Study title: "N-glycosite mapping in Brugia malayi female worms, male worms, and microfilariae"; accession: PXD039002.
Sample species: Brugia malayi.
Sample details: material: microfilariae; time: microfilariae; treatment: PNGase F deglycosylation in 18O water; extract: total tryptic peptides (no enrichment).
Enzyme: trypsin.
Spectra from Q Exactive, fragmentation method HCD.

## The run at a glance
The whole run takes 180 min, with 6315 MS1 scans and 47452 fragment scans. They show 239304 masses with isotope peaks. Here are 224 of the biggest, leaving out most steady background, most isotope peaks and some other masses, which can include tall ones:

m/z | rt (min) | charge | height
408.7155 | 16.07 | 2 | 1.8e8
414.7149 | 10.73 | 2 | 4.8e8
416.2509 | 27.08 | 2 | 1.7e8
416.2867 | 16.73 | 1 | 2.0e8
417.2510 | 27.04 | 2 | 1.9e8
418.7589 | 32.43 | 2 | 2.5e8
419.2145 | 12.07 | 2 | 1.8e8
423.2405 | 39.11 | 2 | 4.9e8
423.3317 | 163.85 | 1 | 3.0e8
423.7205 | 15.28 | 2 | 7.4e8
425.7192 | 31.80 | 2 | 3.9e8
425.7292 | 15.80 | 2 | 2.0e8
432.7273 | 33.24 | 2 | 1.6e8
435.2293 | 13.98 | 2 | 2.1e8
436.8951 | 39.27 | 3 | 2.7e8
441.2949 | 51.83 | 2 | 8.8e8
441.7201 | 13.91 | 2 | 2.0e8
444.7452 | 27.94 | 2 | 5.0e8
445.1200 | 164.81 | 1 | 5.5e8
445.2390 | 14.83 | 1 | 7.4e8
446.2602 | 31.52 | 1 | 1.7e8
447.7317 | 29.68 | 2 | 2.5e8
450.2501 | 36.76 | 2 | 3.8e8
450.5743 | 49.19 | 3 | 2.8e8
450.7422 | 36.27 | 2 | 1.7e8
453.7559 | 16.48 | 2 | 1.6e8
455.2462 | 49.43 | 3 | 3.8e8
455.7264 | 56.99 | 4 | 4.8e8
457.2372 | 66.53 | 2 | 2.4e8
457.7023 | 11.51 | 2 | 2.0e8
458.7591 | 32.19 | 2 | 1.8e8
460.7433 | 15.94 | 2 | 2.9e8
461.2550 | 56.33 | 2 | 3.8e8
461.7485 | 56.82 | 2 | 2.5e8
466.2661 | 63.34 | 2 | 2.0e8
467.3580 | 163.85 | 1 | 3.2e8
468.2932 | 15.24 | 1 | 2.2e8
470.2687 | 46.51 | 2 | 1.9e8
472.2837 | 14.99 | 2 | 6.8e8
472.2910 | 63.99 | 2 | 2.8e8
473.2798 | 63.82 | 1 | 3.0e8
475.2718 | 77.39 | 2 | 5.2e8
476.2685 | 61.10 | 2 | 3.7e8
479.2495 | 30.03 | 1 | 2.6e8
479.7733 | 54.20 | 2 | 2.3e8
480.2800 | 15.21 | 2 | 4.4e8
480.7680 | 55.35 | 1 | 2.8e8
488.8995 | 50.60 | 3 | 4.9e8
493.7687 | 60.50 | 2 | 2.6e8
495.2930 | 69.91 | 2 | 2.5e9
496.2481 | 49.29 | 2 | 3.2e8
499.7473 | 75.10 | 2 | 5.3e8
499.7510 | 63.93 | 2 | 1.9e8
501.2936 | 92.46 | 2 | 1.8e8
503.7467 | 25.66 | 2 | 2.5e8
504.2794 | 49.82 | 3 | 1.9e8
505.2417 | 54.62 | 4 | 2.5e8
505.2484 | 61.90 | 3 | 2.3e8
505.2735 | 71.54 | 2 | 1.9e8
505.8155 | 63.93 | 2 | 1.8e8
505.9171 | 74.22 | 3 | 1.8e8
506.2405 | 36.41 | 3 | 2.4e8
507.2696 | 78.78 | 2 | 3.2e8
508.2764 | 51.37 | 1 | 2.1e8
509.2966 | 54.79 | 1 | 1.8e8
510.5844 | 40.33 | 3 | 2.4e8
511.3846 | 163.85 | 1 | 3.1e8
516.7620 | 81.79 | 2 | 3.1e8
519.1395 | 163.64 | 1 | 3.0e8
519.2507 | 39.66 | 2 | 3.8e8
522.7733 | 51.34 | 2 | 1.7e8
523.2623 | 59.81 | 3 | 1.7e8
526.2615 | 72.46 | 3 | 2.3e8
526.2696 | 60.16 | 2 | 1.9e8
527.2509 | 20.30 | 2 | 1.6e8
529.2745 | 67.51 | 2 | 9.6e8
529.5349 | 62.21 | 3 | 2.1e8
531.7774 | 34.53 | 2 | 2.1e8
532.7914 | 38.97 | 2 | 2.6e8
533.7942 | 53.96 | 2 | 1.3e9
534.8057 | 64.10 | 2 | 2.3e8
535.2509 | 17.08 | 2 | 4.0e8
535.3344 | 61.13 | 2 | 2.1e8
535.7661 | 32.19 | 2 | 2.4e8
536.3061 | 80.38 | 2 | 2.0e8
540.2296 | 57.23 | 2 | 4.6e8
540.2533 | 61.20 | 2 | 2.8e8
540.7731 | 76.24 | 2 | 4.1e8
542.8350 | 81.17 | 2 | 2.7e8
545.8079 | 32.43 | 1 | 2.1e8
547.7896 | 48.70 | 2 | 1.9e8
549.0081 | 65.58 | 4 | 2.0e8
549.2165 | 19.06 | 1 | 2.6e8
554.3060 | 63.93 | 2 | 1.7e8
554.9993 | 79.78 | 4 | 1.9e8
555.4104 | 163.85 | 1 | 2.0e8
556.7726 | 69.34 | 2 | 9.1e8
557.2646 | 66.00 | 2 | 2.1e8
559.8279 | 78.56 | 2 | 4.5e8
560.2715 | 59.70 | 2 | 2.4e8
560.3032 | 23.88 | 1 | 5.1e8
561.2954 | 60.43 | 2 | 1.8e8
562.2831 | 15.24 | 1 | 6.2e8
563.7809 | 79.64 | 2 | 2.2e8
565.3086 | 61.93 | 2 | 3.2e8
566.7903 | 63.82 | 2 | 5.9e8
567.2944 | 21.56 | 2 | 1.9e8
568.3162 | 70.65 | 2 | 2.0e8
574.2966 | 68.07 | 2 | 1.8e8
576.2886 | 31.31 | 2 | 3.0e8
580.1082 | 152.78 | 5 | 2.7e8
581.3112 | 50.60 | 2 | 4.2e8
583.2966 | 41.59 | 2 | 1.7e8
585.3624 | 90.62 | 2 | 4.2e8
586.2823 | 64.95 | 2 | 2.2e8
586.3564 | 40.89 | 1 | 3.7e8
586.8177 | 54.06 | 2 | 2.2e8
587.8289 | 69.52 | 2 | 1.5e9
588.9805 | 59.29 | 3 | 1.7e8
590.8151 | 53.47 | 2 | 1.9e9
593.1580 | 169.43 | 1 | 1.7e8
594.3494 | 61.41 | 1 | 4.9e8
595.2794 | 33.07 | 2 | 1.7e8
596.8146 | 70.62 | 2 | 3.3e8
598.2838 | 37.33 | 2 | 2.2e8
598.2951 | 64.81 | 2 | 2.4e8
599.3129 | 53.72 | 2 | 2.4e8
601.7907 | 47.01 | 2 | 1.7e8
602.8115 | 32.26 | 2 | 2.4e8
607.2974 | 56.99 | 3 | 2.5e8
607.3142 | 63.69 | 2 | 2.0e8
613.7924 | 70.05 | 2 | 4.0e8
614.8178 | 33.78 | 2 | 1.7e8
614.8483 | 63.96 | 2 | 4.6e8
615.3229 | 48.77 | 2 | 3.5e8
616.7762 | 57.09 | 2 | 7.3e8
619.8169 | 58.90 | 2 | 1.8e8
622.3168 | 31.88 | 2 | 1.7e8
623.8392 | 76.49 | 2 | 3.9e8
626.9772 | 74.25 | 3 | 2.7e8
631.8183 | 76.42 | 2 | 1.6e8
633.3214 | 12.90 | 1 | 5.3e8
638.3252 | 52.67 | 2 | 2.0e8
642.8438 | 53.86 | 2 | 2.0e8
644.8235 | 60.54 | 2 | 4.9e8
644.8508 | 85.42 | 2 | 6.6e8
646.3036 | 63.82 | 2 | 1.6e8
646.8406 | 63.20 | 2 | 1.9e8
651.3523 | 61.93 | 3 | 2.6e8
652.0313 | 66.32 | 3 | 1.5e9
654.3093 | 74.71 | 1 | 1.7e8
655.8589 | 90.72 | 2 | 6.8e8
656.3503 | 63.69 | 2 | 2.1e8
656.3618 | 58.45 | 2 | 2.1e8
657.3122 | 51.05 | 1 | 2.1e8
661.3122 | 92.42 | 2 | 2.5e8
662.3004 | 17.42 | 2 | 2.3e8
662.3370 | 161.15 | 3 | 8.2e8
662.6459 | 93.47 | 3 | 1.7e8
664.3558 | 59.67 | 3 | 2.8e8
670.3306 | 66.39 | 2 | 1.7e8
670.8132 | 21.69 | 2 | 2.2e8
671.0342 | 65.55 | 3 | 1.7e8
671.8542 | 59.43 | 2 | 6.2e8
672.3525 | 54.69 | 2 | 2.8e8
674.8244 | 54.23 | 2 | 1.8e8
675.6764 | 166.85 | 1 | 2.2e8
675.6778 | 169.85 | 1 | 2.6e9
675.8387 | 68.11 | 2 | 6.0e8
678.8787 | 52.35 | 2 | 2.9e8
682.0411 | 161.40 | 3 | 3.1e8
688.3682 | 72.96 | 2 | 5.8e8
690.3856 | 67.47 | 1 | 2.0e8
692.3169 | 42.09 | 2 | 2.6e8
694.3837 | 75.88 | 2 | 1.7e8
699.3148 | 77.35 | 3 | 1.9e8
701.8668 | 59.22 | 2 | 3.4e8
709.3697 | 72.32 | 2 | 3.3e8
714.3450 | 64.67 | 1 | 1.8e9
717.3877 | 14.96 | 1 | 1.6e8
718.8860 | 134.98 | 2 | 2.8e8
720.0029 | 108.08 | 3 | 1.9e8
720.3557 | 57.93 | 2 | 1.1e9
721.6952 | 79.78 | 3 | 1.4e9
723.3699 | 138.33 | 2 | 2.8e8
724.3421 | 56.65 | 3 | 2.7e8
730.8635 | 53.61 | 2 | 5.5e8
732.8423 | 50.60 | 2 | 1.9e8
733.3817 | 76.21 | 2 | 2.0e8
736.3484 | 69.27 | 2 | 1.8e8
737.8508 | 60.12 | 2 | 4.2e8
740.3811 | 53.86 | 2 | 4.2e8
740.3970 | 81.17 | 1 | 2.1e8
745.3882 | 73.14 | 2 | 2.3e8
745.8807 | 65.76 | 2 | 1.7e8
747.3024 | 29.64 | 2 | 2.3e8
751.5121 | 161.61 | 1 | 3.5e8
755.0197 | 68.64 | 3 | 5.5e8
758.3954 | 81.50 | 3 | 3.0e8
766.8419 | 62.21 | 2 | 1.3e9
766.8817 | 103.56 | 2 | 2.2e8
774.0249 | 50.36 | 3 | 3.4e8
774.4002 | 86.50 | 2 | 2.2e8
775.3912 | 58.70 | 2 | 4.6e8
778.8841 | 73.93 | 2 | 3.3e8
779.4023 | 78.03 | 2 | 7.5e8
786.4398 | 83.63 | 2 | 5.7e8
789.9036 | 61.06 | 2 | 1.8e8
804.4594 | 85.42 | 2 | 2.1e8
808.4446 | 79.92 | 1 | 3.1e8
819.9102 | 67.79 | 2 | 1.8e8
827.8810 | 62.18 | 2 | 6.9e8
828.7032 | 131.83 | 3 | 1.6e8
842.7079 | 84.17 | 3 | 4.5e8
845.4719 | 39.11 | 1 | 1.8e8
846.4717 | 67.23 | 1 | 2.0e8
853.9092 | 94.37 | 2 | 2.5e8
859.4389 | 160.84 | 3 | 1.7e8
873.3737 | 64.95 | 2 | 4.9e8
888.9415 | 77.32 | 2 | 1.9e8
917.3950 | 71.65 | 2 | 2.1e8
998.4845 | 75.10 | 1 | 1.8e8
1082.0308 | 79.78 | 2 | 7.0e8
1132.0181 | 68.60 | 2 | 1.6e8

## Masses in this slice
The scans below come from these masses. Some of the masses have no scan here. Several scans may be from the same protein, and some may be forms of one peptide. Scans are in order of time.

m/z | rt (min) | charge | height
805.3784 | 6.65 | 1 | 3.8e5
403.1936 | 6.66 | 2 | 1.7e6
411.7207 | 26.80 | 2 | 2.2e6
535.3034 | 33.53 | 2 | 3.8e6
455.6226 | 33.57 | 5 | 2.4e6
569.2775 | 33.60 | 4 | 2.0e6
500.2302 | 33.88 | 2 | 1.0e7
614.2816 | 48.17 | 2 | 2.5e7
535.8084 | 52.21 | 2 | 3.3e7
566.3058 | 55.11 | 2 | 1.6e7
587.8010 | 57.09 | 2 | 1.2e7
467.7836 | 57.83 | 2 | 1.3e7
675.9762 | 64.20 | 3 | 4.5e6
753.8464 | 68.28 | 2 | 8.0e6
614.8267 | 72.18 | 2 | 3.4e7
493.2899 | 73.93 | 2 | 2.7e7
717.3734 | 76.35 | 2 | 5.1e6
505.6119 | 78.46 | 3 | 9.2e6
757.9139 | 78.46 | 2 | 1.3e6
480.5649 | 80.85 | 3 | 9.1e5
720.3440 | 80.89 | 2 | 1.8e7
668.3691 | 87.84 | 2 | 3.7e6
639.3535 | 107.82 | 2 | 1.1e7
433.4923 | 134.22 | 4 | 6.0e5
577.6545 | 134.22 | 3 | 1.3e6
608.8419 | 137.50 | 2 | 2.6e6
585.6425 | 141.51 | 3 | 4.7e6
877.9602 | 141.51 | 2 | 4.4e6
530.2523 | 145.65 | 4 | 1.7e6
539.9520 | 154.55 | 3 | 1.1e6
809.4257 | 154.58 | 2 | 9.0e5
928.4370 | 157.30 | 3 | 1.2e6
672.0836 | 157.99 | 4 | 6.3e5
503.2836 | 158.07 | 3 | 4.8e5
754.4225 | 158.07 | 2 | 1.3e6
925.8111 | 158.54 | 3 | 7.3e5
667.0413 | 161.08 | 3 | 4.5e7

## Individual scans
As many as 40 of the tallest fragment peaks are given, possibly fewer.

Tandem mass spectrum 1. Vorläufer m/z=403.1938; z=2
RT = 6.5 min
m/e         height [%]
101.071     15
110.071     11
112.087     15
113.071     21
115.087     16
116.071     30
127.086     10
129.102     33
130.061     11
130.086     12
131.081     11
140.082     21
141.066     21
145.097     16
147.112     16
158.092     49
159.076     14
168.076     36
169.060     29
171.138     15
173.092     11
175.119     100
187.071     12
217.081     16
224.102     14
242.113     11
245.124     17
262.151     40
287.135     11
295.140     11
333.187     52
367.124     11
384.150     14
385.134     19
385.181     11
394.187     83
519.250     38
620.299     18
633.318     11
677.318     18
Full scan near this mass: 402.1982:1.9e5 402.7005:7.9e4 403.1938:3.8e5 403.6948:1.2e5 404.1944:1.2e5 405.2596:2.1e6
Suggested sequence: QGTDAASR
Confidence: 0.99
Alternative assignments: -
Protein: Bm14711 (bma-unc-60, A0A0J9XNC8)
Matched peaks:
101.071  a1
112.087  R-NH3 immonium
131.081  internal GT-CO
141.066  internal GT-H2O
158.092  a2
159.076  internal GT
168.076  b2-H2O
169.060  b2-NH3
175.119  y1
187.071  internal DA
217.081  internal TD
245.124  y2-NH3
262.151  y2
287.135  b3
333.187  y3
384.150  b4-H2O
385.134  b4-NH3
394.187  p-H2O++
519.250  y5
620.299  y6
677.318  y7

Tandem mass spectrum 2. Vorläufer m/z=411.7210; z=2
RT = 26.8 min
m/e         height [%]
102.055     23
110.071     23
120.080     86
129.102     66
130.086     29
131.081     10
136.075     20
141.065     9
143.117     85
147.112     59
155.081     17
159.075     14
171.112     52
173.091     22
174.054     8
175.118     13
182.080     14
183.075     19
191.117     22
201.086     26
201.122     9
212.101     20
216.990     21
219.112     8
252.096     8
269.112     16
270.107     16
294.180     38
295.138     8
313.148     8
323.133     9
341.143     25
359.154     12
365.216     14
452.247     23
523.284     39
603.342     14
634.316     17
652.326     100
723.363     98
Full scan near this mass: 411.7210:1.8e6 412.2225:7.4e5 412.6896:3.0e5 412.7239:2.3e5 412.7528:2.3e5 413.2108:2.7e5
Suggested sequence: VAEASAFK
Confidence: 0.99
Alternative assignments: -
Protein: aralkylamine N-acetyltransferase (Bm5112, A0A5S6PP86)
Matched peaks:
102.055  E immonium
120.080  F immonium
129.102  y1-H2O
130.086  y1-NH3
131.081  internal AS-CO
141.065  internal AS-H2O
143.117  a2
147.112  y1
159.075  internal AS
171.112  b2
173.091  internal AE-CO
183.075  internal AE-H2O
191.117  internal AF-CO
201.086  internal AE
219.112  internal AF
294.180  y2
359.154  internal AEAS
365.216  y3
452.247  y4
523.284  y5
634.316  y6-H2O
652.326  y6
723.363  y7

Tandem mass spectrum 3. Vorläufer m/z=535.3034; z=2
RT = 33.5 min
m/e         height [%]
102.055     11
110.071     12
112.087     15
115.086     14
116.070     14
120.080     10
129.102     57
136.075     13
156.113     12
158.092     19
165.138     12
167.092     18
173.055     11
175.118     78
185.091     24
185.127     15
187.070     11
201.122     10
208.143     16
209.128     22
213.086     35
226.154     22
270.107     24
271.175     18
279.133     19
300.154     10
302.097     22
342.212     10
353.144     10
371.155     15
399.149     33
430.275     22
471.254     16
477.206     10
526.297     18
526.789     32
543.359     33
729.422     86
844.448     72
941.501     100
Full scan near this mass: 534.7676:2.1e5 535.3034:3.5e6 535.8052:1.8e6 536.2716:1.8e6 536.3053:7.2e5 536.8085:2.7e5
Suggested sequence: KPDGEIAALR
Confidence: 0.99
Alternative assignments: -
Protein: aralkylamine N-acetyltransferase (Bm5112, A0A5S6PP86)
Matched peaks:
102.055  E immonium
112.087  R-NH3 immonium
158.092  y1-NH3
173.055  internal DG
175.118  y1
185.091  internal PD-CO
185.127  internal IA
187.070  internal GE
208.143  b2-H2O
209.128  b2-NH3
213.086  internal PD
226.154  b2
270.107  internal PDG
271.175  y2-NH3
300.154  internal GEI
302.097  internal DGE
342.212  y3-NH3
399.149  internal PDGE
430.275  y4
471.254  y9++
526.297  p-H2O++
526.789  p-NH3++
543.359  y5
729.422  y7
844.448  y8
941.501  y9

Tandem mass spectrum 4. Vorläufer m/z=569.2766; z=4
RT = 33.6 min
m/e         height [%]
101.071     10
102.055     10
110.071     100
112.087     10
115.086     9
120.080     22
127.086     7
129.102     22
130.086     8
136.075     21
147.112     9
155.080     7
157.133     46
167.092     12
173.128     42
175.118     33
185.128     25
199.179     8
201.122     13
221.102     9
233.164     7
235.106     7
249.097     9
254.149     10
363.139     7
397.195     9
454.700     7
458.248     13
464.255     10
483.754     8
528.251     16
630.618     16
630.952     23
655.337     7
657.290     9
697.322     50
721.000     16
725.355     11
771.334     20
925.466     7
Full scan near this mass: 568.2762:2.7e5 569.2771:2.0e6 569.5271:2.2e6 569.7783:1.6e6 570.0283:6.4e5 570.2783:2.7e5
Suggested sequence: LASILNRPEDEQHNEHSER
Confidence: 0.90
Alternative assignments: -
Protein: aralkylamine N-acetyltransferase (Bm5112, A0A5S6PP86)
Matched peaks:
101.071  Q immonium
102.055  E immonium
110.071  H immonium
112.087  R-NH3 immonium
157.133  a2
173.128  internal SI-CO
175.118  y1
185.128  b2
201.122  internal SI
254.149  b3-H2O
454.700  y7++
528.251  y4
630.618  y15+++
630.952  y15+++ isotope
657.290  y5
697.322  y17+++
721.000  y18+++
771.334  y6

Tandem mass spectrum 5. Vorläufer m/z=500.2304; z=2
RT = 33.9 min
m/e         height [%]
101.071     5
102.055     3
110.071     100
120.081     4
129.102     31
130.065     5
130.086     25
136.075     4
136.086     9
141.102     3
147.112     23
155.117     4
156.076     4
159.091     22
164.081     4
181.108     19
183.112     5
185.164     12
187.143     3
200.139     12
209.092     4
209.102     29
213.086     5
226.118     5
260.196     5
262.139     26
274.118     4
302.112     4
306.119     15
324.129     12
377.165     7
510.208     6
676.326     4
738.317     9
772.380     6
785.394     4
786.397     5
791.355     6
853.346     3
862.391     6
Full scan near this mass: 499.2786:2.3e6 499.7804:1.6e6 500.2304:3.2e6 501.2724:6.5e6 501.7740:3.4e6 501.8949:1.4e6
Suggested sequence: HADWLDDK
Confidence: 0.99
Alternative assignments: -
Protein: aralkylamine N-acetyltransferase (Bm5112, A0A5S6PP86)
Matched peaks:
110.071  H immonium
129.102  y1-H2O
130.086  y1-NH3
147.112  y1
159.091  W immonium
181.108  a2
209.102  b2
262.139  y2
274.118  internal DW-CO
302.112  internal DW
306.119  b3-H2O
324.129  b3
377.165  y3
510.208  b4
676.326  y5
738.317  b6
791.355  y6
853.346  b7
862.391  y7

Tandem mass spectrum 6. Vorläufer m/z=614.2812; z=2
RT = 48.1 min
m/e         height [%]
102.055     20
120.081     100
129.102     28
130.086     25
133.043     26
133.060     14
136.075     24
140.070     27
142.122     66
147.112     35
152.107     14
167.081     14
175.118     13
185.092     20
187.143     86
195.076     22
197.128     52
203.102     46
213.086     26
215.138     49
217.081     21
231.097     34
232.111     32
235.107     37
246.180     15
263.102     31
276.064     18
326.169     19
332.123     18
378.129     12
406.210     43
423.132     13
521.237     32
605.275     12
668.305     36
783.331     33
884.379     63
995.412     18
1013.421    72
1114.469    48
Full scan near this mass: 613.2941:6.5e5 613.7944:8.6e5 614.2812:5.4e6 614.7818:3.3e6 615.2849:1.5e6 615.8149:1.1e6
Suggested sequence: ITETDFDC[Carbamidomethyl]VK
Confidence: 0.99
Alternative assignments: -
Protein: aralkylamine N-acetyltransferase (Bm5112, A0A5S6PP86)
Matched peaks:
102.055  E immonium
120.081  F immonium
129.102  y1-H2O
130.086  y1-NH3
133.043  C(cam) immonium
147.112  y1
187.143  a2
197.128  b2-H2O
203.102  internal TE-CO
213.086  internal TE-H2O
215.138  b2
217.081  internal TD
231.097  internal TE
235.107  internal DF-CO
246.180  y2
263.102  internal DF
276.064  internal DC[Carbamidomethyl]
326.169  b3-H2O
378.129  internal DFD
406.210  y3
423.132  internal FDC[Carbamidomethyl]
521.237  y4
605.275  p-H2O++
668.305  y5
783.331  y6
884.379  y7
995.412  y8-H2O
1013.421  y8
1114.469  y9

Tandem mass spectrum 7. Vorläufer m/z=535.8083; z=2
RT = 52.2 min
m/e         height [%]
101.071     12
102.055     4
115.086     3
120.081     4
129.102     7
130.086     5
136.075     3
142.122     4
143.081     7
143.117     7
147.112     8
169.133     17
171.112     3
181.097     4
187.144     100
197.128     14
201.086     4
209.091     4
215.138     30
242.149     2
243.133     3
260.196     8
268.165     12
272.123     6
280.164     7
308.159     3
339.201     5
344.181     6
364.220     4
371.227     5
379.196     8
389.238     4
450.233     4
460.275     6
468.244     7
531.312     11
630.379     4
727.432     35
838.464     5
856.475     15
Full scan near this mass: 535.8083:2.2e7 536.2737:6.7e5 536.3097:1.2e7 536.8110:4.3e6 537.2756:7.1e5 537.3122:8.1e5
Suggested sequence: unidentified

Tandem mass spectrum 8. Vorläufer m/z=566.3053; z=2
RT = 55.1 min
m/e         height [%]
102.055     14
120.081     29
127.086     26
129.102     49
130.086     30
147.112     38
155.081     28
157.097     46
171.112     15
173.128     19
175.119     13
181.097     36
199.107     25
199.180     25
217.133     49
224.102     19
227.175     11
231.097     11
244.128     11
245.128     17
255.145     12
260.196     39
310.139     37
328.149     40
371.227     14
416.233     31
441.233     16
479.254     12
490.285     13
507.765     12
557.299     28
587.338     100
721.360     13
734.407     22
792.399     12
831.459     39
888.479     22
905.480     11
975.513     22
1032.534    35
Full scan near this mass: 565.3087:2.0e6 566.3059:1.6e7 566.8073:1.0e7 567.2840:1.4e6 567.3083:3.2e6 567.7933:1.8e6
Suggested sequence: VGSGPFPTELK
Confidence: 0.99
Alternative assignments: -
Protein: Adenylosuccinate synthetase (Bm1_50695, A8QE42)
Matched peaks:
102.055  E immonium
120.081  F immonium
127.086  internal GP-CO
129.102  a2
130.086  y1-NH3
147.112  y1
155.081  internal GP
157.097  b2
171.112  internal PT-CO
181.097  internal PT-H2O
199.107  internal PT
217.133  internal PF-CO
231.097  internal TE
244.128  b3
245.128  internal PF
260.196  y2
310.139  internal PTE-H2O
328.149  internal PTE
371.227  y3-H2O
416.233  y7++
441.233  internal PTEL
479.254  y9-H2O++
490.285  y4
507.765  y10-H2O++
557.299  p-H2O++
587.338  y5
734.407  y6
831.459  y7
888.479  y8
975.513  y9
1032.534  y10

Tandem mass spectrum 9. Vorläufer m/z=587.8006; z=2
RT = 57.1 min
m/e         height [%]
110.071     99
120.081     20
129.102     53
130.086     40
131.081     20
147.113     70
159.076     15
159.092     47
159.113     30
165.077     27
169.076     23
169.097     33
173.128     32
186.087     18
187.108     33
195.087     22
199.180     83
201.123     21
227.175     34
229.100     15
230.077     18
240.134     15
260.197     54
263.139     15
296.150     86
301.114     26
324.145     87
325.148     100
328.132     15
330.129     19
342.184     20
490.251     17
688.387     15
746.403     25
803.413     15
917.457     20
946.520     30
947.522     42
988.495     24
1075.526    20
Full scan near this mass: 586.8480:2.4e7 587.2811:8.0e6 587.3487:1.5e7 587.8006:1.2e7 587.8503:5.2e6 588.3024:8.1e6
Suggested sequence: VSANDVVDDIK
Confidence: 0.99
Alternative assignments: -
Protein: BMA-EPS-8 (Bma-eps-8, A0A0K0JQ56)
Matched peaks:
129.102  y1-H2O
130.086  y1-NH3
147.113  y1
159.113  a2
169.097  b2-H2O
187.108  b2
240.134  b3-H2O
260.197  y2
301.114  internal AND
330.129  internal VDD
490.251  y4
688.387  y6
803.413  y7
917.457  y8
988.495  y9
1075.526  y10

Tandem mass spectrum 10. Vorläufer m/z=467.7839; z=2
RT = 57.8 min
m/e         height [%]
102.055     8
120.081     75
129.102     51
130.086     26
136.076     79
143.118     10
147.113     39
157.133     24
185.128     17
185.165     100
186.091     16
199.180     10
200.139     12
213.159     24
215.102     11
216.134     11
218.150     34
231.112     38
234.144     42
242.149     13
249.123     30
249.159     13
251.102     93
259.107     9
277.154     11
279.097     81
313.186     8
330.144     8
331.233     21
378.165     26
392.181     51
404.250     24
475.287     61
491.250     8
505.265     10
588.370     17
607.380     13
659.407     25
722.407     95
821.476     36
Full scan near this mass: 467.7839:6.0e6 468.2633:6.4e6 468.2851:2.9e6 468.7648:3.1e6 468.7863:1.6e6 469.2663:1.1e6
Suggested sequence: IVDYLIAK
Confidence: 0.99
Alternative assignments: -
Protein: Adenylosuccinate synthetase (Bm1_50695, A8QE42)
Matched peaks:
129.102  y1-H2O
130.086  y1-NH3
136.076  Y immonium
147.113  y1
185.165  a2
200.139  y2-H2O
213.159  b2
218.150  y2
331.233  y3
378.165  internal VDY
392.181  internal DYL
491.250  b4
505.265  internal DYLI
607.380  y5
722.407  y6
821.476  y7
Probably mixed in: EFAIAGISK (2+, m/z 468.26): y2 234.144, y4 404.250, y5 475.287, y6 588.370, y7 659.407

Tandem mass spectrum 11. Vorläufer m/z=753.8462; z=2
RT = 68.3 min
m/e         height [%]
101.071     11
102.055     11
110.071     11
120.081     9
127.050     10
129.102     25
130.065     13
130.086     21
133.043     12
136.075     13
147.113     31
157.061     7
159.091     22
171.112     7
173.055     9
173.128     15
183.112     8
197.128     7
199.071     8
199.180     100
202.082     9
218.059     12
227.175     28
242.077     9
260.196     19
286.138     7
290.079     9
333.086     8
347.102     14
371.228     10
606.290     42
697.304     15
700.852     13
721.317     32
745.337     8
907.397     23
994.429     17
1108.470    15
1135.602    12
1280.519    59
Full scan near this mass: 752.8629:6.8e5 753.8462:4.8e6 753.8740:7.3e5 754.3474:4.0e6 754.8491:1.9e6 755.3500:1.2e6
Suggested sequence: ILGDNSWDGC[Carbamidomethyl]ELK
Confidence: 0.99
Alternative assignments: -
Protein: Ubiquitin carboxyl-terminal hydrolase (bma-usp-14, A0A1U7F451)
Matched peaks:
102.055  E immonium
129.102  y1-H2O
130.086  y1-NH3
133.043  C(cam) immonium
147.113  y1
159.091  W immonium
171.112  internal LG
173.055  internal GD
199.180  a2
202.082  internal NS
218.059  internal GC[Carbamidomethyl]
227.175  b2
260.196  y2
286.138  internal LGD
290.079  internal C[Carbamidomethyl]E
333.086  internal DGC[Carbamidomethyl]
347.102  internal GC[Carbamidomethyl]E
371.228  y3-H2O
606.290  y5
697.304  y12++
721.317  y6
745.337  p-NH3++
907.397  y7
994.429  y8
1108.470  y9
1280.519  y11

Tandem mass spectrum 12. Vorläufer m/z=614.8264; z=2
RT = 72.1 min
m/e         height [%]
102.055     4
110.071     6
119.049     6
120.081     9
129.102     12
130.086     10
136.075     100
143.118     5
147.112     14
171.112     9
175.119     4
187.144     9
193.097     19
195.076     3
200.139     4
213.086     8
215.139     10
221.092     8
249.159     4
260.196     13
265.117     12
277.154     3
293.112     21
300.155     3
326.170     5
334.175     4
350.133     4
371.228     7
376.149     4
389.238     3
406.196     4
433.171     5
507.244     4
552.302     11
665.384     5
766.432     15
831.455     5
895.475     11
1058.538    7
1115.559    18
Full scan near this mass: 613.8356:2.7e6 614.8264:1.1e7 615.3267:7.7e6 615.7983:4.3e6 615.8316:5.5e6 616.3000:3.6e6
Suggested sequence: IGYETIYEIK
Confidence: 0.99
Alternative assignments: -
Protein: aralkylamine N-acetyltransferase (Bm5112, A0A5S6PP86)
Matched peaks:
102.055  E immonium
129.102  y1-H2O
130.086  y1-NH3
136.075  Y immonium
143.118  a2
147.112  y1
171.112  b2
187.144  internal TI-CO
193.097  internal GY-CO
215.139  internal TI
221.092  internal GY
249.159  internal IY-CO
260.196  y2
265.117  internal YE-CO
277.154  internal IY
293.112  internal YE
334.175  b3
350.133  internal GYE
371.228  y3-H2O
389.238  y3
406.196  internal IYE
507.244  internal YETI
552.302  y4
665.384  y5
766.432  y6
895.475  y7
1058.538  y8
1115.559  y9

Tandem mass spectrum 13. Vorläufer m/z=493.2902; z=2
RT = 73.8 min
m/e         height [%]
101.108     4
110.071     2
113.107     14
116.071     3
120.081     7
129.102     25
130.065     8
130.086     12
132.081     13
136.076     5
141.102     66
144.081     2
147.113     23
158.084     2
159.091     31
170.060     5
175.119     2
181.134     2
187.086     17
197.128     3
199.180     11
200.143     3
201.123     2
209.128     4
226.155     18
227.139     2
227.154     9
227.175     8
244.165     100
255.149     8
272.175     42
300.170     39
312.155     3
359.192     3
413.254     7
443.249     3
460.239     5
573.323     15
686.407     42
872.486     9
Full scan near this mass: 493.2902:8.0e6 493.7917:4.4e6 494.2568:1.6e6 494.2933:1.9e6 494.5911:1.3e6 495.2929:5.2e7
Suggested sequence: IWILTDPK
Confidence: 0.99
Alternative assignments: -
Protein: aralkylamine N-acetyltransferase (Bm5112, A0A5S6PP86)
Matched peaks:
101.108  K immonium
129.102  y1-H2O
130.086  y1-NH3
147.113  y1
159.091  W immonium
199.180  internal IL-CO
226.155  y2-H2O
227.139  y2-NH3
227.175  internal IL
244.165  y2
272.175  a2
300.170  b2
359.192  y3
413.254  b3
443.249  internal ILTD
460.239  y4
573.323  y5
686.407  y6
872.486  y7

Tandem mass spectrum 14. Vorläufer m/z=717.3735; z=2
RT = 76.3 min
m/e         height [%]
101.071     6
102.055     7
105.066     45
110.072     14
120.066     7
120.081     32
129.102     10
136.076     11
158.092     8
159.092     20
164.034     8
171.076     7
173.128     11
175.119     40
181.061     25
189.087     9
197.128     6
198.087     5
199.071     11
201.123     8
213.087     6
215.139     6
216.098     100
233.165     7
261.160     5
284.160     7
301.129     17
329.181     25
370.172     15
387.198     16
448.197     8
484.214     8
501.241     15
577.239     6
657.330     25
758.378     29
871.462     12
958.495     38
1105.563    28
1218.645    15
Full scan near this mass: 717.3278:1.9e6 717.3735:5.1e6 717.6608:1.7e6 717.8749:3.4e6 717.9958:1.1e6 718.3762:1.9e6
Suggested sequence: SQLFSLTGVNPDR
Confidence: 0.99
Alternative assignments: -
Protein: Ubiquitin carboxyl-terminal hydrolase (bma-usp-14, A0A1U7F451)
Matched peaks:
101.071  Q immonium
120.081  F immonium
158.092  y1-NH3
173.128  internal SL-CO
175.119  y1
197.128  internal LT-H2O
198.087  b2-H2O
199.071  b2-NH3
201.123  internal SL
213.087  internal PD
215.139  internal LT
216.098  b2
233.165  internal LF-CO
261.160  internal LF
329.181  b3
370.172  y3-NH3
387.198  y3
484.214  y4-NH3
501.241  y4
657.330  y6
758.378  y7
871.462  y8
958.495  y9
1105.563  y10
1218.645  y11

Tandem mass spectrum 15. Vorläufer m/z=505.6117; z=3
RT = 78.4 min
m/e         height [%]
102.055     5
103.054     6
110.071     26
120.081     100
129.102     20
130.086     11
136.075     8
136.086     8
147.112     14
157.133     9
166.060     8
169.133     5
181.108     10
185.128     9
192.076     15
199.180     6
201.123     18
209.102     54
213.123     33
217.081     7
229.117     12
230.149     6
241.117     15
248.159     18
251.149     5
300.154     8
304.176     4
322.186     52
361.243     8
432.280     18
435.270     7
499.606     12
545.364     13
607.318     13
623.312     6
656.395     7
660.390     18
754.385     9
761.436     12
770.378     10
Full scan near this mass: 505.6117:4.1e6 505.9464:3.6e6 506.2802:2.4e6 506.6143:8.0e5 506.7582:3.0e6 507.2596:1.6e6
Suggested sequence: AHLIN[Deamidated]GFTDIALTK
Confidence: 0.95
Alternative assignments: -
Protein: Adenylosuccinate synthetase (Bm1_50695, A8QE42)
Matched peaks:
110.071  H immonium
120.081  F immonium
129.102  y1-H2O
130.086  y1-NH3
147.112  y1
157.133  internal IA-CO
181.108  a2
185.128  internal IA
201.123  internal IN[Deamidated]-CO
209.102  b2
217.081  internal TD
229.117  internal IN[Deamidated]
230.149  y2-H2O
248.159  y2
251.149  internal HL
300.154  internal DIA
304.176  b3-H2O
322.186  b3
361.243  y3
432.280  y4
435.270  b4
499.606  p-H2O+++
545.364  y5
607.318  b6
660.390  y6
754.385  b7
761.436  y7

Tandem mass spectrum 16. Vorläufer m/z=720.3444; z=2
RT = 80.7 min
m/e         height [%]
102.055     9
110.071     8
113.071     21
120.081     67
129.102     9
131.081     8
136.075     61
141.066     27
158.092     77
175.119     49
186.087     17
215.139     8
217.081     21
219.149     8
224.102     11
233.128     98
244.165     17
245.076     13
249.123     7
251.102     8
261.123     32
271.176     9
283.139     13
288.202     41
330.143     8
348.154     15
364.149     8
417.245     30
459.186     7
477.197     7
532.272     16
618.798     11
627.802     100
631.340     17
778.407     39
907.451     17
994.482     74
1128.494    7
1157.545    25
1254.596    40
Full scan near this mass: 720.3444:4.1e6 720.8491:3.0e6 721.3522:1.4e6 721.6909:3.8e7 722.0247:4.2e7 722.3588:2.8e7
Suggested sequence: NAPYSEFVDEIR
Confidence: 0.99
Alternative assignments: -
Protein: Bm14711 (bma-unc-60, A0A0J9XNC8)
Matched peaks:
102.055  E immonium
120.081  F immonium
136.075  Y immonium
158.092  a2
175.119  y1
186.087  b2
217.081  internal SE
233.128  internal PY-CO
245.076  internal DE
251.102  internal YS
261.123  internal PY
271.176  y2-NH3
283.139  b3
288.202  y2
330.143  internal PYS-H2O
348.154  internal PYS
364.149  internal SEF
417.245  y3
477.197  internal PYSE
532.272  y4
618.798  y10-H2O++
627.802  y10++
631.340  y5
778.407  y6
907.451  y7
994.482  y8
1157.545  y9
1254.596  y10

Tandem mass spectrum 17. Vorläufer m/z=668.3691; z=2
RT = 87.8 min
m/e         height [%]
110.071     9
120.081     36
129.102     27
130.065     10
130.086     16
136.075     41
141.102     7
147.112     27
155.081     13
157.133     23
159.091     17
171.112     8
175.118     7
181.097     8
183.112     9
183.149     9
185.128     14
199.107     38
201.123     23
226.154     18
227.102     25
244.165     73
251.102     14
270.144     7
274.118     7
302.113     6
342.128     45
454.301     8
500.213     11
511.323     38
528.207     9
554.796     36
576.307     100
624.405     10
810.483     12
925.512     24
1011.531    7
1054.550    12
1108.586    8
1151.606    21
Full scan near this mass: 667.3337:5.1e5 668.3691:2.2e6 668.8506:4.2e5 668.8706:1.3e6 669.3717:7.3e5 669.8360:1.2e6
Suggested sequence: IAPEDWIGPLPK
Confidence: 0.99
Alternative assignments: -
Protein: BMA-EPS-8 (Bma-eps-8, A0A0K0JQ56)
Matched peaks:
129.102  y1-H2O
130.086  y1-NH3
147.112  y1
155.081  internal GP
157.133  a2
159.091  W immonium
171.112  internal IG
185.128  b2
199.107  internal PE-CO
226.154  y2-H2O
227.102  internal PE
244.165  y2
274.118  internal DW-CO
302.113  internal DW
342.128  internal PED
454.301  y4
511.323  y5
528.207  internal PEDW
576.307  y10++
624.405  y6
810.483  y7
925.512  y8
1054.550  y9
1151.606  y10

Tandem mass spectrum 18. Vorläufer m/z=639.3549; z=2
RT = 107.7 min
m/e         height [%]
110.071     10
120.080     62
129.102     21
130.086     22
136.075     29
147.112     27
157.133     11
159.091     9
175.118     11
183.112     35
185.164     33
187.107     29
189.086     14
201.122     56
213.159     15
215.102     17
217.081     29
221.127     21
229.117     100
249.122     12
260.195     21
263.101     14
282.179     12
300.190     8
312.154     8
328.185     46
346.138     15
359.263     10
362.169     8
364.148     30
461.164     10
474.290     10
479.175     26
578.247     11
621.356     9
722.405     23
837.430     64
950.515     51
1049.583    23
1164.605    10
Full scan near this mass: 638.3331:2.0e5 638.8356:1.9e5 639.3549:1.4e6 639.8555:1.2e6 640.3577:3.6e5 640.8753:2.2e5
Suggested sequence: LDVLDTFDVIK
Confidence: 0.99
Alternative assignments: -
Protein: Adenylosuccinate synthetase (Bm1_50695, A8QE42)
Matched peaks:
120.080  F immonium
129.102  y1-H2O
130.086  y1-NH3
147.112  y1
185.164  internal VL-CO
187.107  internal DV-CO
189.086  internal DT-CO
201.122  a2
213.159  internal VL
215.102  internal DV
217.081  internal DT
221.127  internal TF-CO
229.117  b2
249.122  internal TF
260.195  y2
263.101  internal FD
300.190  a3
328.185  b3
346.138  internal DTF-H2O
359.263  y3
362.169  internal FDV
364.148  internal DTF
474.290  y4
479.175  internal DTFD
621.356  y5
722.405  y6
837.430  y7
950.515  y8
1049.583  y9
1164.605  y10

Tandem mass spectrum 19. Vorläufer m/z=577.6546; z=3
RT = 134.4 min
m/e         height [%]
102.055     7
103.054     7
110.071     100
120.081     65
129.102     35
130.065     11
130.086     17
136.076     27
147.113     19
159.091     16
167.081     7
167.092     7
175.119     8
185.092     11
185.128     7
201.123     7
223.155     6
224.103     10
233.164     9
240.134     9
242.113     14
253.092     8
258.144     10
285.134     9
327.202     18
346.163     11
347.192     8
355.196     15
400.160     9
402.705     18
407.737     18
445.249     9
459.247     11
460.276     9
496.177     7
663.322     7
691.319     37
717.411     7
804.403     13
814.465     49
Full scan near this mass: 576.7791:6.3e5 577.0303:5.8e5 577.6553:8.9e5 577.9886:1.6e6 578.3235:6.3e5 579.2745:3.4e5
Suggested sequence: KYDFHIIPSGIIAEK
Confidence: 0.99
Alternative assignments: -
Protein: Adenylosuccinate synthetase (Bm1_50695, A8QE42)
Matched peaks:
102.055  E immonium
110.071  H immonium
120.081  F immonium
129.102  y1-H2O
130.086  y1-NH3
136.076  Y immonium
147.113  y1
167.081  internal PS-H2O
185.092  internal PS
185.128  internal IA
224.103  internal PSG-H2O
242.113  internal PSG
258.144  y2-H2O
285.134  internal FH
346.163  b5++
347.192  y3
355.196  internal IPSG
400.160  internal DFH
402.705  b6++
407.737  y8++
459.247  b7++
460.276  y4
663.322  a5
691.319  b5
717.411  y7
804.403  b6
814.465  y8

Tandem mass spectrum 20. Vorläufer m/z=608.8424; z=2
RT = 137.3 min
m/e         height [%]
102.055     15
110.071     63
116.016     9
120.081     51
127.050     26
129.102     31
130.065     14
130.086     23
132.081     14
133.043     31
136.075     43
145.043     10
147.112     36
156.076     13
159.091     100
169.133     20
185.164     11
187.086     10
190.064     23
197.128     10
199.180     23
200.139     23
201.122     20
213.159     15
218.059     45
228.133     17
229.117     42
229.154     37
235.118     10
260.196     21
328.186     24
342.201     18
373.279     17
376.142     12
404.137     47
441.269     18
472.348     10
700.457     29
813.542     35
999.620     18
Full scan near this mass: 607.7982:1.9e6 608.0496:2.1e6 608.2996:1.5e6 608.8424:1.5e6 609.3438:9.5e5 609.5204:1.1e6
Suggested sequence: C[Carbamidomethyl]GWIDLVLLK
Confidence: 0.99
Alternative assignments: -
Protein: Adenylosuccinate synthetase (Bm1_50695, A8QE42)
Matched peaks:
129.102  y1-H2O
130.086  y1-NH3
133.043  a1
147.112  y1
159.091  W immonium
185.164  internal LV-CO
190.064  a2
201.122  internal ID-CO
213.159  internal LV
218.059  b2
229.117  internal ID
260.196  y2
328.186  internal DLV
342.201  internal IDL
373.279  y3
376.142  a3
404.137  b3
441.269  internal IDLV
472.348  y4
700.457  y6
813.542  y7
999.620  y8

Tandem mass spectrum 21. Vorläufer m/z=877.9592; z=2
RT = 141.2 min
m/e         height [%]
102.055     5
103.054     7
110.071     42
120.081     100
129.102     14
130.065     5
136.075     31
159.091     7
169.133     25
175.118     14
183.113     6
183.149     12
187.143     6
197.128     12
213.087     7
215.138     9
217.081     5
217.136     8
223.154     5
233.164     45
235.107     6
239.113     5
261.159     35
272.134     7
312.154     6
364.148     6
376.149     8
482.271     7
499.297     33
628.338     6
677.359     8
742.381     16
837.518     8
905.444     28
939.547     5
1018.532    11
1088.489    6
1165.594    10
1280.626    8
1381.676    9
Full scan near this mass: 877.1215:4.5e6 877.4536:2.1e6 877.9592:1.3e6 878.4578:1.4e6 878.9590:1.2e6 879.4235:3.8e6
Suggested sequence: FLLTDFLYNEPLNR
Confidence: 0.99
Alternative assignments: -
Protein: aralkylamine N-acetyltransferase (Bm5112, A0A5S6PP86)
Matched peaks:
102.055  E immonium
120.081  F immonium
136.075  Y immonium
175.118  y1
187.143  internal LT-CO
197.128  internal LT-H2O
215.138  internal LT
217.081  internal TD
233.164  a2
261.159  b2
272.134  y2-NH3
364.148  internal TDF
482.271  y4-NH3
499.297  y4
628.338  y5
742.381  y6
905.444  y7
1018.532  y8
1165.594  y9
1280.626  y10
1381.676  y11

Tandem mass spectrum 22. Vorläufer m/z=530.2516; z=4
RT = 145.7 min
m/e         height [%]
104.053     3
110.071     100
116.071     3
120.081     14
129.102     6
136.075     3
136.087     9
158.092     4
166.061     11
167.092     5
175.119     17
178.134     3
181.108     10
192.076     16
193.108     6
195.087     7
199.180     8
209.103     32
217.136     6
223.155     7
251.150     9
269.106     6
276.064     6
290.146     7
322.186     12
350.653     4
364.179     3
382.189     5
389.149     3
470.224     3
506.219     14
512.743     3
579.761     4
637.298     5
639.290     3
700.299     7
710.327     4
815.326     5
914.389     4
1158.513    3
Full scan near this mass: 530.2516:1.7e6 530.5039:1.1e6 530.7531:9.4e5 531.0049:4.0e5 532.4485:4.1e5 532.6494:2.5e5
Suggested sequence: AHLIC[Carbamidomethyl]DIHMLVDGHSEDR
Confidence: 0.99
Alternative assignments: -
Protein: Adenylosuccinate synthetase (Bm1_50695, A8QE42)
Matched peaks:
104.053  M immonium
110.071  H immonium
158.092  y1-NH3
167.092  internal GH-CO
175.119  y1
181.108  a2
195.087  internal GH
209.103  b2
223.155  internal HL-CO
251.150  internal HL
269.106  internal HM
276.064  internal C[Carbamidomethyl]D
290.146  y2
322.186  b3
350.653  y6++
382.189  internal IHM
389.149  internal IC[Carbamidomethyl]D
470.224  y12+++
506.219  y4
579.761  y10++
637.298  y16+++
639.290  y11-H2O++
700.299  y6
710.327  b6
815.326  y7
914.389  y8
1158.513  y10

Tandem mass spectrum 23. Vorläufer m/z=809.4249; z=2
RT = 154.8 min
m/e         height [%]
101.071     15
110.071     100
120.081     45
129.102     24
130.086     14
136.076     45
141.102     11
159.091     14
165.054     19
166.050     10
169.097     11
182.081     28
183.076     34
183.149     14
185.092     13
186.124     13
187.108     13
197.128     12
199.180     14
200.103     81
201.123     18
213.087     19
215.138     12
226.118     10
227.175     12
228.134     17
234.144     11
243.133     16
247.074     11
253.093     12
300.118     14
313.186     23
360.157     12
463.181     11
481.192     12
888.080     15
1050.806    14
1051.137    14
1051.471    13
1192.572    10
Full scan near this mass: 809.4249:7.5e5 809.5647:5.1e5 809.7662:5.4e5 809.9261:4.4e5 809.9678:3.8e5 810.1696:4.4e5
Suggested sequence: AQIIMDVLEELESK
Confidence: 0.90
Alternative assignments: -
Protein: a variant or close relative of aralkylamine N-acetyltransferase (Bm5112, A0A5S6PP86)
Matched peaks:
101.071  Q immonium
129.102  y1-H2O
130.086  y1-NH3
183.076  b2-NH3
200.103  b2
234.144  y2
313.186  b3
360.157  internal IMD
1192.572  y10

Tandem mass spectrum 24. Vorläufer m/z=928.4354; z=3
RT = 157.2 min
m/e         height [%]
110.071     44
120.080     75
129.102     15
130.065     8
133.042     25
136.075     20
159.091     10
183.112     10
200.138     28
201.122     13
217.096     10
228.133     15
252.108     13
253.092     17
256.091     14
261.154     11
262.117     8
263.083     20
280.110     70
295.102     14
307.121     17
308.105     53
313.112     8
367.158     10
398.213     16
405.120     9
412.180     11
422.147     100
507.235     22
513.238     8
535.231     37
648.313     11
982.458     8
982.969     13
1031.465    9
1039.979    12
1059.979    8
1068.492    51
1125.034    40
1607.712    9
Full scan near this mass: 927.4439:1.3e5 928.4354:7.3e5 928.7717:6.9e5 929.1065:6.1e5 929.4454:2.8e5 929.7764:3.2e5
Suggested sequence: C[Carbamidomethyl]FNIIGN[Deamidated]GTVVNLDSFFEELDHNK
Confidence: 0.70
Alternative assignments: C[Carbamidomethyl]FNIIGNGTVVN[Deamidated]LDSFFEELDHNK - 0.05; another sequence or form - 0.25
The fragments leave the site open.
Protein: Adenylosuccinate synthetase (Bm1_50695, A8QE42), if the peptide is right
Matched peaks under the best match:
110.071  H immonium
120.080  F immonium
129.102  y1-H2O
133.042  a1
183.112  internal TV-H2O
200.138  internal NI-CO
201.122  internal TV
228.133  internal NI
252.108  internal HN
253.092  internal DH
261.154  y2
262.117  internal FN
280.110  a2
308.105  b2
398.213  y3
405.120  b3-NH3
422.147  b3
507.235  y8-H2O++
513.238  y4
535.231  b4
648.313  b5
1031.465  y8
1039.979  y18++
1059.979  y19-NH3++
1068.492  y19++
1125.034  y20++
1607.712  y13

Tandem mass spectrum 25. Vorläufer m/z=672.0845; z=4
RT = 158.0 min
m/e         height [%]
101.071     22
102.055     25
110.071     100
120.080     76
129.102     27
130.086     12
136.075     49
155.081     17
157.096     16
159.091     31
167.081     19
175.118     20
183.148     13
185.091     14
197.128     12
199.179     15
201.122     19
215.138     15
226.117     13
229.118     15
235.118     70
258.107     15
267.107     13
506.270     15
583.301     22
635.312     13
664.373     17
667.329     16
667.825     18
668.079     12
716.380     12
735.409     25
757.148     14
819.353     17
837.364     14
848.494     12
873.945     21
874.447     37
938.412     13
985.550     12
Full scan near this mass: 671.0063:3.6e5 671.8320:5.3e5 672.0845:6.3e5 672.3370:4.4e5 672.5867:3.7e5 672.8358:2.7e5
Suggested sequence: HPSALESDTPSYWVEHLATFAIGR with an M+1 precursor
Confidence: 0.90
Alternative assignments: -
Protein: BMA-EPS-8 (Bma-eps-8, A0A0K0JQ56)
Matched peaks:
102.055  E immonium
110.071  H immonium
120.080  F immonium
136.075  Y immonium
157.096  internal PS-CO
159.091  W immonium
167.081  internal PS-H2O
175.118  y1
185.091  internal PS
201.122  internal VE-CO
229.118  internal VE
235.118  b2
267.107  internal EH
506.270  b5
635.312  b6
664.373  y6
667.329  p-H2O++++
735.409  y7
819.353  b8-H2O
837.364  b8
848.494  y8
873.945  y15++
874.447  y15++ isotope
938.412  b9
985.550  y9

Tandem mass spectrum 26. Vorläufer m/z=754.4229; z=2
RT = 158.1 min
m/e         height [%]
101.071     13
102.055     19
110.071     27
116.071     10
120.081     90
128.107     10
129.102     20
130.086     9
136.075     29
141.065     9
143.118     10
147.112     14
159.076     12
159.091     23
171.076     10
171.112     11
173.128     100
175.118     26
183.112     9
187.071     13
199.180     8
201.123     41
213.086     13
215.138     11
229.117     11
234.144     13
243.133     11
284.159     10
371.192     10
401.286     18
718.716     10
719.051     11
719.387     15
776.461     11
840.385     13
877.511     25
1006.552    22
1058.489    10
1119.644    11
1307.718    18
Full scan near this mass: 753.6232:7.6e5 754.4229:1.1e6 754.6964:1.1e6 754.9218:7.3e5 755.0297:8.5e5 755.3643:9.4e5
Suggested sequence: TVSTLETFLDLLR
Confidence: 0.99
Alternative assignments: -
Protein: Amino acid transporter (bma-glt-1, A0A0H5S9T0)
Matched peaks:
102.055  E immonium
120.081  F immonium
173.128  a2
175.118  y1
183.112  b2-H2O
201.123  b2
215.138  internal TL
229.117  internal LD
243.133  internal LE
371.192  b4-H2O
401.286  y3
776.461  y6
877.511  y7
1006.552  y8
1119.644  y9
1307.718  y11

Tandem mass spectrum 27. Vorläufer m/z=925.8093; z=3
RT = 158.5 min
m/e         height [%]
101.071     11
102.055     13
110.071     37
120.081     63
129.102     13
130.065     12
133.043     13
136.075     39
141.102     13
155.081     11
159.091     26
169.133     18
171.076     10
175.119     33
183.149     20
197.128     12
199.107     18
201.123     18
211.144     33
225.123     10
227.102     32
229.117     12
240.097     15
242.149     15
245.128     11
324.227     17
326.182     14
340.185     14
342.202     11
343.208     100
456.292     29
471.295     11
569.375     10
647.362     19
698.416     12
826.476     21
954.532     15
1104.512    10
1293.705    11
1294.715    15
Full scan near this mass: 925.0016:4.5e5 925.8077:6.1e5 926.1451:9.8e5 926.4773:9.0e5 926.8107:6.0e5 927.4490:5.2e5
Suggested sequence: FPLILDLYDMC[Carbamidomethyl]TPELQQELLPAR
Confidence: 0.90
Alternative assignments: -
Protein: Ubiquitin carboxyl-terminal hydrolase (bma-usp-14, A0A1U7F451)
Matched peaks:
101.071  Q immonium
102.055  E immonium
120.081  F immonium
133.043  C(cam) immonium
136.075  Y immonium
175.119  y1
183.149  internal PL-CO
199.107  internal TP
201.123  internal LD-CO
211.144  internal PL
227.102  internal PE
229.117  internal LD
242.149  internal LQ
245.128  b2
324.227  internal PLI
326.182  y3-NH3
340.185  internal PEL
342.202  internal ILD
343.208  y3
456.292  y4
471.295  b4
569.375  y5
647.362  y11++
698.416  y6
826.476  y7
954.532  y8
1293.705  y11
1294.715  y11 isotope

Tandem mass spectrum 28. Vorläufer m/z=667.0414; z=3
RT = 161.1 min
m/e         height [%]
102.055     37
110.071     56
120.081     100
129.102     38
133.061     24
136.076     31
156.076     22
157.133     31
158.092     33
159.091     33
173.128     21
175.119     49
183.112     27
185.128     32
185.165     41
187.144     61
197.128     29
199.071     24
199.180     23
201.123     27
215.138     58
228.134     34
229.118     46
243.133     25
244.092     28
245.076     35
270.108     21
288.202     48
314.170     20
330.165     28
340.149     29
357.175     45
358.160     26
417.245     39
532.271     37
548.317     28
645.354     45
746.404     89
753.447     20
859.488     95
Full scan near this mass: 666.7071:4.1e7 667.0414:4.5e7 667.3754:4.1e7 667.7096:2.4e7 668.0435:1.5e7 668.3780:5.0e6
Suggested sequence: LNELALVADTVITLDELR with an M+1 precursor
Confidence: 0.98
Alternative assignments: -
Protein: Adenylosuccinate synthetase (Bm1_50695, A8QE42)
Matched peaks:
102.055  E immonium
158.092  y1-NH3
175.119  y1
228.134  b2
288.202  y2
314.170  internal ELA
330.165  internal TLD
340.149  b3-NH3
357.175  b3
358.160  internal LDE
417.245  y3
532.271  y4
645.354  y5
746.404  y6
753.447  b7
859.488  y7

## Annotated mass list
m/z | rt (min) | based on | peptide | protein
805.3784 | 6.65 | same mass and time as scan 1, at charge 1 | QGTDAASR | bma-unc-60
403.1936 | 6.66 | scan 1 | QGTDAASR | bma-unc-60
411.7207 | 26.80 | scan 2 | VAEASAFK | aralkylamine N-acetyltransferase (A0A5S6PP86)
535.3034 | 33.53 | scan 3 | KPDGEIAALR | aralkylamine N-acetyltransferase (A0A5S6PP86)
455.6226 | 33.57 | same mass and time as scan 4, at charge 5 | LASILNRPEDEQHNEHSER | aralkylamine N-acetyltransferase (A0A5S6PP86)
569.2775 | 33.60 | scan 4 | LASILNRPEDEQHNEHSER | aralkylamine N-acetyltransferase (A0A5S6PP86)
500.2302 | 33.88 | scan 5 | HADWLDDK | aralkylamine N-acetyltransferase (A0A5S6PP86)
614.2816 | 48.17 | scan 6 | ITETDFDC[Carbamidomethyl]VK | aralkylamine N-acetyltransferase (A0A5S6PP86)
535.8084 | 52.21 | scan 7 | unknown | -
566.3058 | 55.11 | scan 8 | VGSGPFPTELK | Bm1_50695
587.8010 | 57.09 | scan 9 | VSANDVVDDIK | Bma-eps-8
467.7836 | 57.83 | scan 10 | IVDYLIAK | Bm1_50695
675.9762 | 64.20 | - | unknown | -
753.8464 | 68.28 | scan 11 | ILGDNSWDGC[Carbamidomethyl]ELK | bma-usp-14
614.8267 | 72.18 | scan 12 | IGYETIYEIK | aralkylamine N-acetyltransferase (A0A5S6PP86)
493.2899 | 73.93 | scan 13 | IWILTDPK | aralkylamine N-acetyltransferase (A0A5S6PP86)
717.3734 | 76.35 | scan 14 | SQLFSLTGVNPDR | bma-usp-14
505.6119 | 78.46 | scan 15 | AHLIN[Deamidated]GFTDIALTK | Bm1_50695
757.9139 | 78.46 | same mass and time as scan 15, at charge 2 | AHLIN[Deamidated]GFTDIALTK | Bm1_50695
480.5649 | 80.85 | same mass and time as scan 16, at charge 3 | NAPYSEFVDEIR | bma-unc-60
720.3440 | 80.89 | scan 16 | NAPYSEFVDEIR | bma-unc-60
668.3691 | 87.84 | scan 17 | IAPEDWIGPLPK | Bma-eps-8
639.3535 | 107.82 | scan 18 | LDVLDTFDVIK | Bm1_50695
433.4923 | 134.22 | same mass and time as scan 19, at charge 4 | KYDFHIIPSGIIAEK | Bm1_50695
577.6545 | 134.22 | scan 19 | KYDFHIIPSGIIAEK | Bm1_50695
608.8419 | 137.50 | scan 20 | C[Carbamidomethyl]GWIDLVLLK | Bm1_50695
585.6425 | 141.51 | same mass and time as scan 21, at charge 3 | FLLTDFLYNEPLNR | aralkylamine N-acetyltransferase (A0A5S6PP86)
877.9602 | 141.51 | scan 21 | FLLTDFLYNEPLNR | aralkylamine N-acetyltransferase (A0A5S6PP86)
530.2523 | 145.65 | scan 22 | AHLIC[Carbamidomethyl]DIHMLVDGHSEDR | Bm1_50695
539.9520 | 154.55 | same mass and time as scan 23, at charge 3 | AQIIMDVLEELESK | a variant or close relative of aralkylamine N-acetyltransferase (A0A5S6PP86)
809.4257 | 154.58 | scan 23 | AQIIMDVLEELESK | a variant or close relative of aralkylamine N-acetyltransferase (A0A5S6PP86)
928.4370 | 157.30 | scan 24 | C[Carbamidomethyl]FNIIGN[Deamidated]GTVVNLDSFFEELDHNK (uncertain) | Bm1_50695, if the peptide is right
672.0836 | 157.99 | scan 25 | HPSALESDTPSYWVEHLATFAIGR with an M+1 precursor | Bma-eps-8
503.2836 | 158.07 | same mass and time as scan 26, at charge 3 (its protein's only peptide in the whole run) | TVSTLETFLDLLR | bma-glt-1 (rests on one peptide)
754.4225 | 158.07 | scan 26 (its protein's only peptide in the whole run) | TVSTLETFLDLLR | bma-glt-1 (rests on one peptide)
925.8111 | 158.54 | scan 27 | FPLILDLYDMC[Carbamidomethyl]TPELQQELLPAR | bma-usp-14
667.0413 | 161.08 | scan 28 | LNELALVADTVITLDELR with an M+1 precursor | Bm1_50695

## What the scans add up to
- Scans 1 and 16: 2 peptides of Bm14711 (bma-unc-60, A0A0J9XNC8). These scans cover residues 58-69 and 92-99 of its 163 residues.
- Scans 2, 3, 4, 5, 6, 12, 13, 21 and 23: 9 peptides of aralkylamine N-acetyltransferase (Bm5112, A0A5S6PP86) or of its close relatives.
- Scans 8, 10, 15, 18, 19, 20, 22 and 28: 8 peptides of Adenylosuccinate synthetase (Bm1_50695, A8QE42). These scans cover residues 26-33, 58-72, 113-130, 204-221, 282-292, 316-325 and 327-351 of its 435 residues. Scan 24 may belong here too.
- Scans 9, 17 and 25: 3 peptides of BMA-EPS-8 (Bma-eps-8, A0A0K0JQ56). These scans cover residues 9-32, 133-143 and 352-363 of its 666 residues.
- Scans 11, 14 and 27: 3 peptides of Ubiquitin carboxyl-terminal hydrolase (bma-usp-14, A0A1U7F451). These scans cover residues 28-40, 49-61 and 341-363 of its 487 residues.